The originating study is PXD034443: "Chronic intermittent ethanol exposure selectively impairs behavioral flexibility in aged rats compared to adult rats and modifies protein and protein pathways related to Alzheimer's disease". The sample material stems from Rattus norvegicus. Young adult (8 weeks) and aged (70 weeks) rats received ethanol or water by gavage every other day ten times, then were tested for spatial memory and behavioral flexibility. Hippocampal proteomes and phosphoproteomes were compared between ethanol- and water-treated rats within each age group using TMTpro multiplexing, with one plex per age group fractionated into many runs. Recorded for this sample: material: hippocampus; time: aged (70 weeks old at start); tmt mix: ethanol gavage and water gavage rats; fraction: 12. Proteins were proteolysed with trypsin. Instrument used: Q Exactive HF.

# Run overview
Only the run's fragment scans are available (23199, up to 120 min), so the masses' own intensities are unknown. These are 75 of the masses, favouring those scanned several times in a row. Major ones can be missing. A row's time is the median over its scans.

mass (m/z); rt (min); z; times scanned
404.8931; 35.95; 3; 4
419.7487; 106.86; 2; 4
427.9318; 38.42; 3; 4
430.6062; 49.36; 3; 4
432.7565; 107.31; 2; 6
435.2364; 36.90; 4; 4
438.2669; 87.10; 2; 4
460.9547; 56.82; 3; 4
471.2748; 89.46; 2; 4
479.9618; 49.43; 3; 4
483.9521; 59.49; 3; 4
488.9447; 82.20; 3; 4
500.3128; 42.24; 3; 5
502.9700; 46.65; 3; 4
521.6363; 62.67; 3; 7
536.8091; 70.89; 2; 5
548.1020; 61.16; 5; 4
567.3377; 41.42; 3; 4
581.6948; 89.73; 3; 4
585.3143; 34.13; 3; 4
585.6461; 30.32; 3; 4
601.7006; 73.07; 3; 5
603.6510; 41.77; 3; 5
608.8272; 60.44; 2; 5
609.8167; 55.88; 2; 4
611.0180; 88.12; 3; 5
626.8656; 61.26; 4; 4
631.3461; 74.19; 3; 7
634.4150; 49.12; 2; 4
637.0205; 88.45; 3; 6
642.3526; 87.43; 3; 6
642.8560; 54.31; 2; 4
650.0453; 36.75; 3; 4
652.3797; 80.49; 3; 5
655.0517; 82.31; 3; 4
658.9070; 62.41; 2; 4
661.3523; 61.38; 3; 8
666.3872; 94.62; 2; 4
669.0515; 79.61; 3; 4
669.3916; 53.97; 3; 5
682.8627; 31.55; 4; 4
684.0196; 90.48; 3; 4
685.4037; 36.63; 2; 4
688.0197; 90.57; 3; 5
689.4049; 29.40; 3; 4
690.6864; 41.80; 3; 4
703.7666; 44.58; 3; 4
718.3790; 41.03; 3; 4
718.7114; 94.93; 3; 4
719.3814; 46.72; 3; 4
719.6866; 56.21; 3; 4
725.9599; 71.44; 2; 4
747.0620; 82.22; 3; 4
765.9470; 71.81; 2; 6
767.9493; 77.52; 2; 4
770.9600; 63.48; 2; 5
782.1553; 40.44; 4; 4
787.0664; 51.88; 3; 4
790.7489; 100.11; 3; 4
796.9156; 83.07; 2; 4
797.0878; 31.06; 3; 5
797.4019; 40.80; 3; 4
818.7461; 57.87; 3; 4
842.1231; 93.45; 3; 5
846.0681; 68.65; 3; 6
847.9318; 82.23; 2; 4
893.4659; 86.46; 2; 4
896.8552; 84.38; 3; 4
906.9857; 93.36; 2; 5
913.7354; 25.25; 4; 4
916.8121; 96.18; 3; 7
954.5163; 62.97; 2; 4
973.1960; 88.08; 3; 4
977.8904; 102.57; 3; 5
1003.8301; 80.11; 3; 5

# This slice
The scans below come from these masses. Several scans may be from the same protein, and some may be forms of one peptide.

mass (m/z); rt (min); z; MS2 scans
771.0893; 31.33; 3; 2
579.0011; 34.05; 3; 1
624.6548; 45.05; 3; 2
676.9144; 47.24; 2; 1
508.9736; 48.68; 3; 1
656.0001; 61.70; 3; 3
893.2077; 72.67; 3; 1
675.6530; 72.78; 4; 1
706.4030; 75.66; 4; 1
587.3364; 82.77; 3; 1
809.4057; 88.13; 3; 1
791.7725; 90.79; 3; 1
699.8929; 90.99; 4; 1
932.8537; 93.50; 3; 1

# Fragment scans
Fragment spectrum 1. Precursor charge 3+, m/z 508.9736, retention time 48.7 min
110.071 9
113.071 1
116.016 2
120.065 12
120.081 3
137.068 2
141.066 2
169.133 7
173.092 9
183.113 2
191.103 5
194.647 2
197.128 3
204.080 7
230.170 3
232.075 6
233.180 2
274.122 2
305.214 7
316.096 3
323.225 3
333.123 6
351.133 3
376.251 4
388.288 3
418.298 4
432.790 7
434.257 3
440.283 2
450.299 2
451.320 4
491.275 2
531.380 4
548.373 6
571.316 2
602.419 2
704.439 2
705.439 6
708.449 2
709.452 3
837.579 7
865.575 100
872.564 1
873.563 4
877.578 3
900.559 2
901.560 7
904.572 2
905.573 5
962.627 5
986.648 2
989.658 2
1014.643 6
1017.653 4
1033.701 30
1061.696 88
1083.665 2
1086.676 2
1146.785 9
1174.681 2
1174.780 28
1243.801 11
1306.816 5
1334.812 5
Suggested sequence: [+304.2071]-AGK[+304.2071]PVIC[+57.0215]AT (confidence 99%)
Peak identities: 120.065 -> y1 | 191.103 -> y2 | 351.133 -> y3 | 376.251 -> b1 | 865.575 -> b3 | 962.627 -> b4 | 1061.696 -> b5 | 1174.780 -> b6 | 1334.812 -> b7 | 173.092 -> y2-H2O | 333.123 -> y3-H2O | 837.579 -> a3 | 1033.701 -> a5 | 1146.785 -> a6 | 1306.816 -> a7 | 169.133 -> internal PV-CO | 197.128 -> internal PV | 204.080 -> internal C[+57.0215]A-CO | 232.075 -> internal C[+57.0215]A | 274.122 -> internal IC[+57.0215] | 305.214 -> tag ion

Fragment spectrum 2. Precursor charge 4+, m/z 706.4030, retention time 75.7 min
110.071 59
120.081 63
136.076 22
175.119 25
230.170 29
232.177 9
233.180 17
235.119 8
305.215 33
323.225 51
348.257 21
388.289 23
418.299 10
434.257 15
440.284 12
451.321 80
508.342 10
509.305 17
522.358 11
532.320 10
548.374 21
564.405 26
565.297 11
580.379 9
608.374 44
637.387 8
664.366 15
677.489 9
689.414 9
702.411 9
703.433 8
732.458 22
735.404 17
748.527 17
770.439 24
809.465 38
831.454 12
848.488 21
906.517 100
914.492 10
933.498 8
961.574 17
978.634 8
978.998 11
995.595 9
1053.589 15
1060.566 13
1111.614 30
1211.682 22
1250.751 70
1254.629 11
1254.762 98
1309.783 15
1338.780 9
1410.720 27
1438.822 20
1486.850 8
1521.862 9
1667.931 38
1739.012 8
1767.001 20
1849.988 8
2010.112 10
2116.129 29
Suggested sequence: [+304.2071]-FGVPGDK[+304.2071]ETQVFPPANALPAR as its M+3 isotope (confidence 99%)
Peak identities: 175.119 -> y1 | 809.465 -> y8 | 906.517 -> y9 | 1053.589 -> y10 | 509.305 -> b2 | 608.374 -> b3 | 1309.783 -> b7 | 1438.822 -> b8 | 770.439 -> b9++ | 1667.931 -> b10 | 1767.001 -> b11 | 1521.862 -> b9-H2O | 580.379 -> a3 | 1739.012 -> a11 | 702.411 -> internal PGDK[+304.2071] | 831.454 -> internal PGDK[+304.2071]E | 120.081 -> immonium F | 305.215 -> tag ion

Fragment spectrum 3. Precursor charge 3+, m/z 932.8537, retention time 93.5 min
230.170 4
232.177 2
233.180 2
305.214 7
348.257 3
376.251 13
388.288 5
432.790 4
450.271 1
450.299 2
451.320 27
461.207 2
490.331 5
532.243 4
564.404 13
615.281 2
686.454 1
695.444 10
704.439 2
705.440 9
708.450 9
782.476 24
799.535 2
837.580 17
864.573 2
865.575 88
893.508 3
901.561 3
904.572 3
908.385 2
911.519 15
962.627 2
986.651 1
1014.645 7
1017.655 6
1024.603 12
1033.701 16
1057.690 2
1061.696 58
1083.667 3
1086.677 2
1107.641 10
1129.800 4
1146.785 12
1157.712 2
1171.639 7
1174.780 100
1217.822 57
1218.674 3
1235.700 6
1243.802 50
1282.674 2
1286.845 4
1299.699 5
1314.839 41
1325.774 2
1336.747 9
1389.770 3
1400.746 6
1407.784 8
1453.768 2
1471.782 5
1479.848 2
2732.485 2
Relative to scan 1, this peptide measures about 1271.64 Da heavier. The peaks in common include scan 1's b1, b3, b4, b5 and b6.
Suggested sequence: [+304.2071]-AGK[+304.2071]PVIC[+47.9847]ATQM[+15.9949]LESMIK[+304.2071] (confidence 90%)
Peak identities: 451.320 -> y1 | 564.404 -> y2 | 695.444 -> y3 | 782.476 -> y4 | 911.519 -> y5 | 1024.603 -> y6 | 1171.639 -> y7 | 1299.699 -> y8 | 1400.746 -> y9 | 1471.782 -> y10 | 376.251 -> b1 | 865.575 -> b3 | 962.627 -> b4 | 1061.696 -> b5 | 1174.780 -> b6 | 1325.774 -> b7 | 893.508 -> y5-H2O | 1107.641 -> y7-CH4SO | 1235.700 -> y8-CH4SO | 1282.674 -> y8-NH3 | 1336.747 -> y9-CH4SO | 1407.784 -> y10-CH4SO | 1453.768 -> y10-H2O | 1479.848 -> b9-H2O | 348.257 -> a1 | 837.580 -> a3 | 1033.701 -> a5 | 1146.785 -> a6 | 461.207 -> internal PVIC[+47.9847] | 490.331 -> internal GK[+304.2071] | 532.243 -> internal PVIC[+47.9847]A | 686.454 -> internal GK[+304.2071]PV | 305.214 -> tag ion

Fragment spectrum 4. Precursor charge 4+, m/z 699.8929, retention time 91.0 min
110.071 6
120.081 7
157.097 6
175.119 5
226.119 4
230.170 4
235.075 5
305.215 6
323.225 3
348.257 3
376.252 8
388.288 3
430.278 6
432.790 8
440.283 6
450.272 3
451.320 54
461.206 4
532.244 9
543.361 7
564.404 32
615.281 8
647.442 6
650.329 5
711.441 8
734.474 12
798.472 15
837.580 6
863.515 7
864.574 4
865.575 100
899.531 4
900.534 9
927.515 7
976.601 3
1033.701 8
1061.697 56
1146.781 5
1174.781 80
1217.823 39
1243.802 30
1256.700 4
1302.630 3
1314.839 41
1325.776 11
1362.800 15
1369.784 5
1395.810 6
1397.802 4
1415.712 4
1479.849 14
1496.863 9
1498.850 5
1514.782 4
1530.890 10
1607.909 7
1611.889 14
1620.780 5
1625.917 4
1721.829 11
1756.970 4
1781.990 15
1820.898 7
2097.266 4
The same neutral mass as scan 3, in a different charge state, but 3 min earlier. A modification may sit on another residue here, which would move the fragments between the two sites. The peaks in common include scan 3's b1, b3, b5, b6, b7, y1 and y2.
Suggested sequence: [+304.2071]-AGK[+304.2071]PVIC[+47.9847]ATQMLESM[+15.9949]IK[+304.2071] (confidence 90%)
Peak identities: 451.320 -> y1 | 564.404 -> y2 | 711.441 -> y3 | 798.472 -> y4 | 927.515 -> y5 | 376.252 -> b1 | 865.575 -> b3 | 1061.697 -> b5 | 1174.781 -> b6 | 1325.776 -> b7 | 1625.917 -> b10 | 1756.970 -> b11 | 647.442 -> y3-CH4SO | 734.474 -> y4-CH4SO | 863.515 -> y5-CH4SO | 976.601 -> y6-CH4SO | 1479.849 -> b9-H2O | 1607.909 -> b10-H2O | 348.257 -> a1 | 837.580 -> a3 | 1033.701 -> a5 | 1146.781 -> a6 | 235.075 -> internal SM[+15.9949] | 461.206 -> internal PVIC[+47.9847] | 532.244 -> internal PVIC[+47.9847]A | 305.215 -> tag ion

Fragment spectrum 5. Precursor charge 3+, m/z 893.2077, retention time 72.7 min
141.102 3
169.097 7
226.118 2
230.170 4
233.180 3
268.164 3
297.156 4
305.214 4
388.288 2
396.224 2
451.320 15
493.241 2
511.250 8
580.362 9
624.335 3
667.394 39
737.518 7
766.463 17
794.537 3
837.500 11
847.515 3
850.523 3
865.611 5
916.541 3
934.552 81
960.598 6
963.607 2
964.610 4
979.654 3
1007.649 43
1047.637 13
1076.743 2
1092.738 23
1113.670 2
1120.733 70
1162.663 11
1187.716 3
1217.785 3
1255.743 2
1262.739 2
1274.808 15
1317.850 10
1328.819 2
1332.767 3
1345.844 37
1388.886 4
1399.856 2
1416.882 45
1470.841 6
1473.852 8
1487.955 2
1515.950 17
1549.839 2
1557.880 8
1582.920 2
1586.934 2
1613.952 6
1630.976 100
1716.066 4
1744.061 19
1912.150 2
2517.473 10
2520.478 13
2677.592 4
Suggested sequence: [+304.2071]-K[+304.2071]GVNLPGAAVDLPAVSEK[+304.2071] (confidence 99%)
Peak identities: 451.320 -> y1 | 580.362 -> y2 | 667.394 -> y3 | 766.463 -> y4 | 837.500 -> y5 | 934.552 -> y6 | 1047.637 -> y7 | 1162.663 -> y8 | 1332.767 -> y10 | 1557.880 -> y13 | 737.518 -> b1 | 794.537 -> b2 | 1007.649 -> b4 | 1120.733 -> b5 | 1217.785 -> b6 | 1274.808 -> b7 | 1345.844 -> b8 | 1416.882 -> b9 | 1515.950 -> b10 | 1630.976 -> b11 | 1744.061 -> b12 | 1912.150 -> b14 | 916.541 -> y6-H2O | 1328.819 -> b8-NH3 | 1399.856 -> b9-NH3 | 1613.952 -> b11-NH3 | 865.611 -> a3 | 979.654 -> a4 | 1092.738 -> a5 | 1317.850 -> a8 | 1388.886 -> a9 | 1487.955 -> a10 | 1716.066 -> a12 | 2677.592 -> p | 141.102 -> internal PA-CO | 169.097 -> internal PA | 226.118 -> internal PGA | 268.164 -> internal LPG | 297.156 -> internal PGAA | 396.224 -> internal PGAAV | 511.250 -> internal PGAAVD | 305.214 -> tag ion

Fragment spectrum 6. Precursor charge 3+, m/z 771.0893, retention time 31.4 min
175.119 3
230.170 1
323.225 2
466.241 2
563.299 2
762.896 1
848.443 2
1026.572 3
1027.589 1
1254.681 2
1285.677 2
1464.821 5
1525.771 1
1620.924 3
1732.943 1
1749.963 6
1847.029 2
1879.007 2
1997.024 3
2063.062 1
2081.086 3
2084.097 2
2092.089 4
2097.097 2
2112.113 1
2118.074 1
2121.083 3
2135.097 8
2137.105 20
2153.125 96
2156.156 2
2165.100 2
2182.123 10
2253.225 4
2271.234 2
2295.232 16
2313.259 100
Suggested sequence: [+304.2071]-EEERPLPEK[+304.2071]EYQR (confidence 90%)
Peak identities: 175.119 -> y1 | 466.241 -> y3 | 1027.589 -> y5 | 563.299 -> b2 | 848.443 -> b4

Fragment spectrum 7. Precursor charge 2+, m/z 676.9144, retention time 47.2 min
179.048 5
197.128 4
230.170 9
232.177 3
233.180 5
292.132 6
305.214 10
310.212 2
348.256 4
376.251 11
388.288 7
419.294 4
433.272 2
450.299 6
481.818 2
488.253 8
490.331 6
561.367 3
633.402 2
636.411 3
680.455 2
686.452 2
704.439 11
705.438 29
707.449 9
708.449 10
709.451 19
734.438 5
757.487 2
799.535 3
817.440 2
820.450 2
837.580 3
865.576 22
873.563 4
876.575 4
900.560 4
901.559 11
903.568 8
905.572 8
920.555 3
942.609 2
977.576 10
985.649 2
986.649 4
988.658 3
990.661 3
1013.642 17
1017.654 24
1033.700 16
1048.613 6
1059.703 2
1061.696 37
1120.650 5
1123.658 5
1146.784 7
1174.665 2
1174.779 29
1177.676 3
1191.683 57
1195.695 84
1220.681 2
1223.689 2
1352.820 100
Against scan 1, the neutral mass is about 172.08 Da lighter. The peaks in common include that scan's b1, b3, b5 and b6. Moved by the same mass: scan 1's y3 to 179.048 (y1 here).
Suggested sequence: [+304.2071]-AGK[+304.2071]PVIC[+57.0215] (confidence 98%)
Peak identities: 179.048 -> y1 | 292.132 -> y2 | 488.253 -> y4 | 920.555 -> y5 | 977.576 -> y6 | 376.251 -> b1 | 433.272 -> b2 | 865.576 -> b3 | 481.818 -> b4++ | 1061.696 -> b5 | 1174.779 -> b6 | 348.256 -> a1 | 837.580 -> a3 | 1033.700 -> a5 | 1146.784 -> a6 | 1352.820 -> p | 310.212 -> internal PVI | 686.452 -> internal GK[+304.2071]PV | 305.214 -> tag ion

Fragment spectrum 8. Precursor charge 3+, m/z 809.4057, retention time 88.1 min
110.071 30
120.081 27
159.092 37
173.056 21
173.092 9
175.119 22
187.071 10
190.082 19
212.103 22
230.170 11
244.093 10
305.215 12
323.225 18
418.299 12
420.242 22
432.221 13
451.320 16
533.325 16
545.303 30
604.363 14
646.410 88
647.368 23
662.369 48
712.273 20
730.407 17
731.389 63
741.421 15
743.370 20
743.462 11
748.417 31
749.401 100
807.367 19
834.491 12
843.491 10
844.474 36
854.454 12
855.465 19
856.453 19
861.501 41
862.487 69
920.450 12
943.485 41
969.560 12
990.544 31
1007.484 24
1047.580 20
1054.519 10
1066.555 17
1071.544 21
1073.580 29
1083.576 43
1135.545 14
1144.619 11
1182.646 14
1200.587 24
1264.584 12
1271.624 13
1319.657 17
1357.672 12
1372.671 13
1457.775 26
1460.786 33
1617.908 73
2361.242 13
Suggested sequence: [+304.2071]-DLESLQTAEQSLM[+15.9949]DLQER (confidence 99%)
Peak identities: 175.119 -> y1 | 432.221 -> y3 | 545.303 -> y4 | 807.367 -> y6 | 920.450 -> y7 | 1007.484 -> y8 | 1135.545 -> y9 | 1264.584 -> y10 | 420.242 -> b1 | 533.325 -> b2 | 662.369 -> b3 | 749.401 -> b4 | 862.487 -> b5 | 990.544 -> b6 | 743.370 -> y6-CH4SO | 856.453 -> y7-CH4SO | 943.485 -> y8-CH4SO | 1071.544 -> y9-CH4SO | 1200.587 -> y10-CH4SO | 1271.624 -> y11-CH4SO | 1372.671 -> y12-CH4SO | 731.389 -> b4-H2O | 844.474 -> b5-H2O | 1073.580 -> b7-H2O | 1144.619 -> b8-H2O | 834.491 -> a5 | 305.215 -> tag ion
Probable second peptide in the scan: [+304.2071]-DNLTLWTSDQQDEEAGEGN, charge 3, m/z 809.37; its peaks: 190.082 -> y2 | 647.368 -> b3 | 748.417 -> b4 | 861.501 -> b5 | 1047.580 -> b6

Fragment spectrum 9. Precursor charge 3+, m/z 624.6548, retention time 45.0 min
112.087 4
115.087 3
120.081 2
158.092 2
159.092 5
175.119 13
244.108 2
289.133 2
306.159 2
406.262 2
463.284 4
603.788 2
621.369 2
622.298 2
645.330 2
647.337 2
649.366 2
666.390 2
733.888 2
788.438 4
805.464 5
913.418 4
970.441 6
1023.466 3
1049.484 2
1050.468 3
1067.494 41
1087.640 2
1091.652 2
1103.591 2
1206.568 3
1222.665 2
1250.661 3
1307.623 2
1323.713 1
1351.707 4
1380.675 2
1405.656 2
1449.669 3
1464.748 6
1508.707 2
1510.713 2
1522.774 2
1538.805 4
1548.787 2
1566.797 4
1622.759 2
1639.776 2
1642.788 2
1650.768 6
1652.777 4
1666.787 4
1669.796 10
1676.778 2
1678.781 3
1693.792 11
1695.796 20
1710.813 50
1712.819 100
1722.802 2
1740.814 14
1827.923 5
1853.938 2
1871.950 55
Suggested sequence: [+304.2071]-TGWRPGSGFTNTMR (confidence 99%)
Peak identities: 175.119 -> y1 | 306.159 -> y2 | 622.298 -> y5 | 913.418 -> y8 | 970.441 -> y9 | 1067.494 -> y10 | 406.262 -> b1 | 463.284 -> b2 | 649.366 -> b3 | 805.464 -> b4 | 1103.591 -> b8 | 1250.661 -> b9 | 1351.707 -> b10 | 1566.797 -> b12 | 158.092 -> y1-NH3 | 289.133 -> y2-NH3 | 1049.484 -> y10-H2O | 1050.468 -> y10-NH3 | 1206.568 -> y11-NH3 | 603.788 -> y11-NH3++ | 1449.669 -> y13-NH3 | 788.438 -> b4-NH3 | 1548.787 -> b12-H2O | 621.369 -> a3 | 1222.665 -> a9 | 1323.713 -> a10 | 1538.805 -> a12 | 1871.950 -> p | 112.087 -> immonium R-NH3 | 120.081 -> immonium F | 159.092 -> immonium W

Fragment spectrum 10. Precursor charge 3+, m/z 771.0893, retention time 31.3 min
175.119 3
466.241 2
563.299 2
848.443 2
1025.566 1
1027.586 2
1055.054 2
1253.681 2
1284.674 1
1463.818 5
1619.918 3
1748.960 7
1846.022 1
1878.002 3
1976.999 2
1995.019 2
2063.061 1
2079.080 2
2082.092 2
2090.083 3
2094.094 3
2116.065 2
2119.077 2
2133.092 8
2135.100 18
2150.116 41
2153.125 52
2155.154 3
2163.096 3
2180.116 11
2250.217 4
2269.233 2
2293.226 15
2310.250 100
The same precursor as scan 6 and at about the same time. Shared peaks include that scan's b2, b4, y1, y3 and y5.
Suggested sequence: [+304.2071]-EEERPLPEK[+304.2071]EYQR (confidence 90%)
Peak identities: 175.119 -> y1 | 466.241 -> y3 | 1027.586 -> y5 | 1253.681 -> y7 | 1463.818 -> y9 | 1619.918 -> y10 | 1748.960 -> y11 | 1878.002 -> y12 | 563.299 -> b2 | 848.443 -> b4 | 1284.674 -> b8 | 1846.022 -> b10

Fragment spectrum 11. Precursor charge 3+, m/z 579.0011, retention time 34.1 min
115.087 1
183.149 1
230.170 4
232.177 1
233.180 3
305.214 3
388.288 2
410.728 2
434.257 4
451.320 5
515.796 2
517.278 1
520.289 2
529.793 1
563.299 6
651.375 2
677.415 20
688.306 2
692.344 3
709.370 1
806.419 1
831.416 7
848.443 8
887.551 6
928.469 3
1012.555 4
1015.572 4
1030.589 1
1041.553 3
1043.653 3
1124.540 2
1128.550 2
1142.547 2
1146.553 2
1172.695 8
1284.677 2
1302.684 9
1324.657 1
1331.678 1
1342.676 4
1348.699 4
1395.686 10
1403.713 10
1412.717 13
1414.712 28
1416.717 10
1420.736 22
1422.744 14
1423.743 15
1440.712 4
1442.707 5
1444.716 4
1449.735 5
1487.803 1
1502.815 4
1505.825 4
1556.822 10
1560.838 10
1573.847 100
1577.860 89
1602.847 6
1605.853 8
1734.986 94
Against scan 6, this peptide measures about 576.26 Da lighter. Shared peaks include that scan's b2 and b4. Shifted by that mass: that scan's y5 to 451.320 (y1 here).
Suggested sequence: [+304.2071]-EEERPLPEK[+304.2071] (confidence 90%)
Peak identities: 451.320 -> y1 | 677.415 -> y3 | 887.551 -> y5 | 1043.653 -> y6 | 1172.695 -> y7 | 651.375 -> y8++ | 434.257 -> b1 | 563.299 -> b2 | 692.344 -> b3 | 848.443 -> b4 | 529.793 -> b6++ | 1284.677 -> b8 | 831.416 -> b4-NH3 | 928.469 -> b5-NH3 | 1041.553 -> b6-NH3 | 1734.986 -> p | 305.214 -> tag ion

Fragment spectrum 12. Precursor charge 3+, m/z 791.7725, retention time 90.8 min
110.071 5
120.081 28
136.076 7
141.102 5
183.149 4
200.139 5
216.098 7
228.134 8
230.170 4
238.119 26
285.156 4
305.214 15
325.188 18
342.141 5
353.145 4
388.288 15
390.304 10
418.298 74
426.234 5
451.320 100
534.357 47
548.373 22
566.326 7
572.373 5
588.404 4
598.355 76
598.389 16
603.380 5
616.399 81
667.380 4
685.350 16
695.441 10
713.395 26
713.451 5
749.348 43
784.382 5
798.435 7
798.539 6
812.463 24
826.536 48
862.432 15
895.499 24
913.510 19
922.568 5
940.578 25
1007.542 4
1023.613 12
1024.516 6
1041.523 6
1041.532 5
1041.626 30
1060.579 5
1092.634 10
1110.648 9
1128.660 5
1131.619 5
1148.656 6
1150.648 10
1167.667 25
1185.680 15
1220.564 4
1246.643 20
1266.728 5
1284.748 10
Suggested sequence: [+304.2071]-IPTPLNTSGVQVIC[+47.9847]M[+15.9949]K[+304.2071] (confidence 90%)
Peak identities: 451.320 -> y1 | 598.355 -> y2 | 749.348 -> y3 | 862.432 -> y4 | 418.298 -> b1 | 616.399 -> b3 | 713.451 -> b4 | 826.536 -> b5 | 940.578 -> b6 | 1041.626 -> b7 | 1128.660 -> b8 | 1185.680 -> b9 | 1284.748 -> b10 | 534.357 -> y2-CH4SO | 685.350 -> y3-CH4SO | 798.435 -> y4-CH4SO | 598.389 -> b3-H2O | 695.441 -> b4-H2O | 922.568 -> b6-H2O | 1023.613 -> b7-H2O | 1110.648 -> b8-H2O | 1167.667 -> b9-H2O | 1266.728 -> b10-H2O | 390.304 -> a1 | 588.404 -> a3 | 798.539 -> a5 | 200.139 -> internal LN-CO | 216.098 -> internal NT | 228.134 -> internal LN | 285.156 -> internal GVQ | 325.188 -> internal PLN | 426.234 -> internal TPLN | 305.214 -> tag ion

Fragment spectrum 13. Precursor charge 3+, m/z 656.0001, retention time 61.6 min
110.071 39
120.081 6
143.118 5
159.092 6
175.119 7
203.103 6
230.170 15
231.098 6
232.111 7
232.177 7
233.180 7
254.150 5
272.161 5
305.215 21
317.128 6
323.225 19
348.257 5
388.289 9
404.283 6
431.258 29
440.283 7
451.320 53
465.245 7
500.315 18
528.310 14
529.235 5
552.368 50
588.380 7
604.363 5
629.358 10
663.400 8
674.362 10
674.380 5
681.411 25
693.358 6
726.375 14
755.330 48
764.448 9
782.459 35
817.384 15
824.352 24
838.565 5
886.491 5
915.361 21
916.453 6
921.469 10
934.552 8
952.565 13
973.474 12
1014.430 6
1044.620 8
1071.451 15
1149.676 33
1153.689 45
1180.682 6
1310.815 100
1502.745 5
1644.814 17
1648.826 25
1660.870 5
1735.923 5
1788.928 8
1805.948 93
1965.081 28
Suggested sequence: [+304.2071]-GS[+79.9663]PEC[+57.0215]VGLTETK[+304.2071] (confidence 99%)
Peak identities: 451.320 -> y1 | 552.368 -> y2 | 681.411 -> y3 | 782.459 -> y4 | 952.565 -> y6 | 529.235 -> b2 | 755.330 -> b4 | 915.361 -> b5 | 1014.430 -> b6 | 1071.451 -> b7 | 663.400 -> y3-H2O | 764.448 -> y4-H2O | 934.552 -> y6-H2O | 431.258 -> b2-H3PO4 | 528.310 -> b3-H3PO4 | 817.384 -> b5-H3PO4 | 916.453 -> b6-H3PO4 | 973.474 -> b7-H3PO4 | 254.150 -> internal GLT-H2O | 272.161 -> internal GLT | 317.128 -> internal C[+57.0215]VG | 305.215 -> tag ion

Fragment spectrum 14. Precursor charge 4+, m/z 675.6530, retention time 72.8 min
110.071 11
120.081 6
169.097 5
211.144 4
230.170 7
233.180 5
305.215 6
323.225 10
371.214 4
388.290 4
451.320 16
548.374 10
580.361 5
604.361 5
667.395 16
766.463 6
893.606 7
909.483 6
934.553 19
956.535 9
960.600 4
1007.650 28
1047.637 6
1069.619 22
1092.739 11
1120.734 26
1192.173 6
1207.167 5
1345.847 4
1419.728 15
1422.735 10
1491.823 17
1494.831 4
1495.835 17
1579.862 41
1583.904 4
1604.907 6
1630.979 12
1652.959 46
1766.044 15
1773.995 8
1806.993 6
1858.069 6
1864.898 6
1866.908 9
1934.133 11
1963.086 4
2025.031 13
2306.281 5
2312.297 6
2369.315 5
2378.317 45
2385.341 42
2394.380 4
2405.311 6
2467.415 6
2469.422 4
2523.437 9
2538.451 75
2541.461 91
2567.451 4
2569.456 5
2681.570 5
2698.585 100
Compared with scan 5, this peptide measures about 21.98 Da heavier. Recurring here: scan 5's b5, b8, y1, y2, y3, y4, y6 and y7. Moved by the same mass: scan 5's b11 to 1652.959, b12 to 1766.044, b14 to 1934.133, y13 to 1579.862.
Suggested sequence: [+304.2071]-K[+304.2071]GVNLPGAAVDLPAVSEK[+304.2071], carrying a sodium ion in place of a proton (+21.982 Da) at an undetermined site (confidence 90%)
Peak identities: 451.320 -> y1 | 580.361 -> y2 | 667.395 -> y3 | 766.463 -> y4 | 934.553 -> y6 | 1047.637 -> y7 | 1579.862 -> y13 | 1806.993 -> y15 | 1963.086 -> y17 | 893.606 -> b3 | 1007.650 -> b4 | 1120.734 -> b5 | 1345.847 -> b8 | 1652.959 -> b11 | 1766.044 -> b12 | 1934.133 -> b14 | 1092.739 -> a5 | 305.215 -> tag ion

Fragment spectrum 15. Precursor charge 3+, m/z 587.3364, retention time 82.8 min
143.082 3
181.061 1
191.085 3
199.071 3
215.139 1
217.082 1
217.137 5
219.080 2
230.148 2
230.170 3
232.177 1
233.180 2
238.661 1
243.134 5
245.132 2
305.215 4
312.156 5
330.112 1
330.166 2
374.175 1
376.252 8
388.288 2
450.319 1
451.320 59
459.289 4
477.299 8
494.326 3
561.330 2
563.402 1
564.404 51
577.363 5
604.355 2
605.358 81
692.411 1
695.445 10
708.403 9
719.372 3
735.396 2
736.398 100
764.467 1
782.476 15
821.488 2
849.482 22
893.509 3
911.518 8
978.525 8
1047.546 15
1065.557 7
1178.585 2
Against scan 3, this peptide measures about 1036.55 Da lighter. The peaks in common include that scan's b1, y1, y2, y3, y4 and y5.
Suggested sequence: [+304.2071]-ATQMLESMIK[+304.2071] (confidence 99%)
Peak identities: 451.320 -> y1 | 564.404 -> y2 | 695.445 -> y3 | 782.476 -> y4 | 911.518 -> y5 | 376.252 -> b1 | 477.299 -> b2 | 605.358 -> b3 | 736.398 -> b4 | 849.482 -> b5 | 978.525 -> b6 | 1065.557 -> b7 | 764.467 -> y4-H2O | 893.509 -> y5-H2O | 459.289 -> b2-H2O | 719.372 -> b4-NH3 | 1047.546 -> b7-H2O | 1178.585 -> b8-H2O | 577.363 -> a3 | 708.403 -> a4 | 821.488 -> a5 | 191.085 -> internal SM-CO | 199.071 -> internal ES-H2O | 215.139 -> internal LE-CO | 217.082 -> internal ES | 217.137 -> internal ML-CO | 219.080 -> internal SM | 243.134 -> internal LE | 245.132 -> internal ML | 312.156 -> internal LES-H2O | 330.166 -> internal LES | 374.175 -> internal MLE | 305.215 -> tag ion

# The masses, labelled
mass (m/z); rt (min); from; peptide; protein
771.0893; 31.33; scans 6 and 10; [+304.2071]-EEERPLPEK[+304.2071]EYQR; Kcna1
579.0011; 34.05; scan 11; [+304.2071]-EEERPLPEK[+304.2071]; Kcna1
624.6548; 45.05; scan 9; [+304.2071]-TGWRPGSGFTNTMR; Pkm
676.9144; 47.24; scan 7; [+304.2071]-AGK[+304.2071]PVIC[+57.0215]; Pkm
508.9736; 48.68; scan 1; [+304.2071]-AGK[+304.2071]PVIC[+57.0215]AT; Pkm
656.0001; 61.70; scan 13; [+304.2071]-GS[+79.9663]PEC[+57.0215]VGLTETK[+304.2071]; Stim2
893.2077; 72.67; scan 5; [+304.2071]-K[+304.2071]GVNLPGAAVDLPAVSEK[+304.2071]; Pkm
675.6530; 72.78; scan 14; [+304.2071]-K[+304.2071]GVNLPGAAVDLPAVSEK[+304.2071] and a sodium ion in place of a proton (+21.982 Da), position not fixed by the fragments; Pkm
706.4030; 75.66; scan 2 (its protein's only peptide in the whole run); [+304.2071]-FGVPGDK[+304.2071]ETQVFPPANALPAR as its M+3 isotope; Pik3ip1 (rests on one peptide)
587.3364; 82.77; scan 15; [+304.2071]-ATQMLESMIK[+304.2071]; Pkm
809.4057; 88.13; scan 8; [+304.2071]-DLESLQTAEQSLM[+15.9949]DLQER; Stim2
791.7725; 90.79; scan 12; [+304.2071]-IPTPLNTSGVQVIC[+47.9847]M[+15.9949]K[+304.2071]; Ap2m1
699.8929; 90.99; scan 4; [+304.2071]-AGK[+304.2071]PVIC[+47.9847]ATQMLESM[+15.9949]IK[+304.2071]; Pkm
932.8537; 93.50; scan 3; [+304.2071]-AGK[+304.2071]PVIC[+47.9847]ATQM[+15.9949]LESMIK[+304.2071]; Pkm

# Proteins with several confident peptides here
- Scans 1, 3, 4, 5, 7, 9, 14 and 15: 6 peptides of Pyruvate kinase PKM (Pkm, P11980). These scans cover residues 207-224, 320-336 and 513-526 of its 531 residues.
- Scans 6, 10 and 11: 2 peptides of Potassium voltage-gated channel subfamily A member 1 (Kcna1, P10499). These scans cover residues 139-151 of its 495 residues.
- Scans 8 and 13: 2 peptides of Stromal interaction molecule 2 (Stim2, A0A8I6A6S4). These scans cover residues 317-334 and 720-731 of its 817 residues.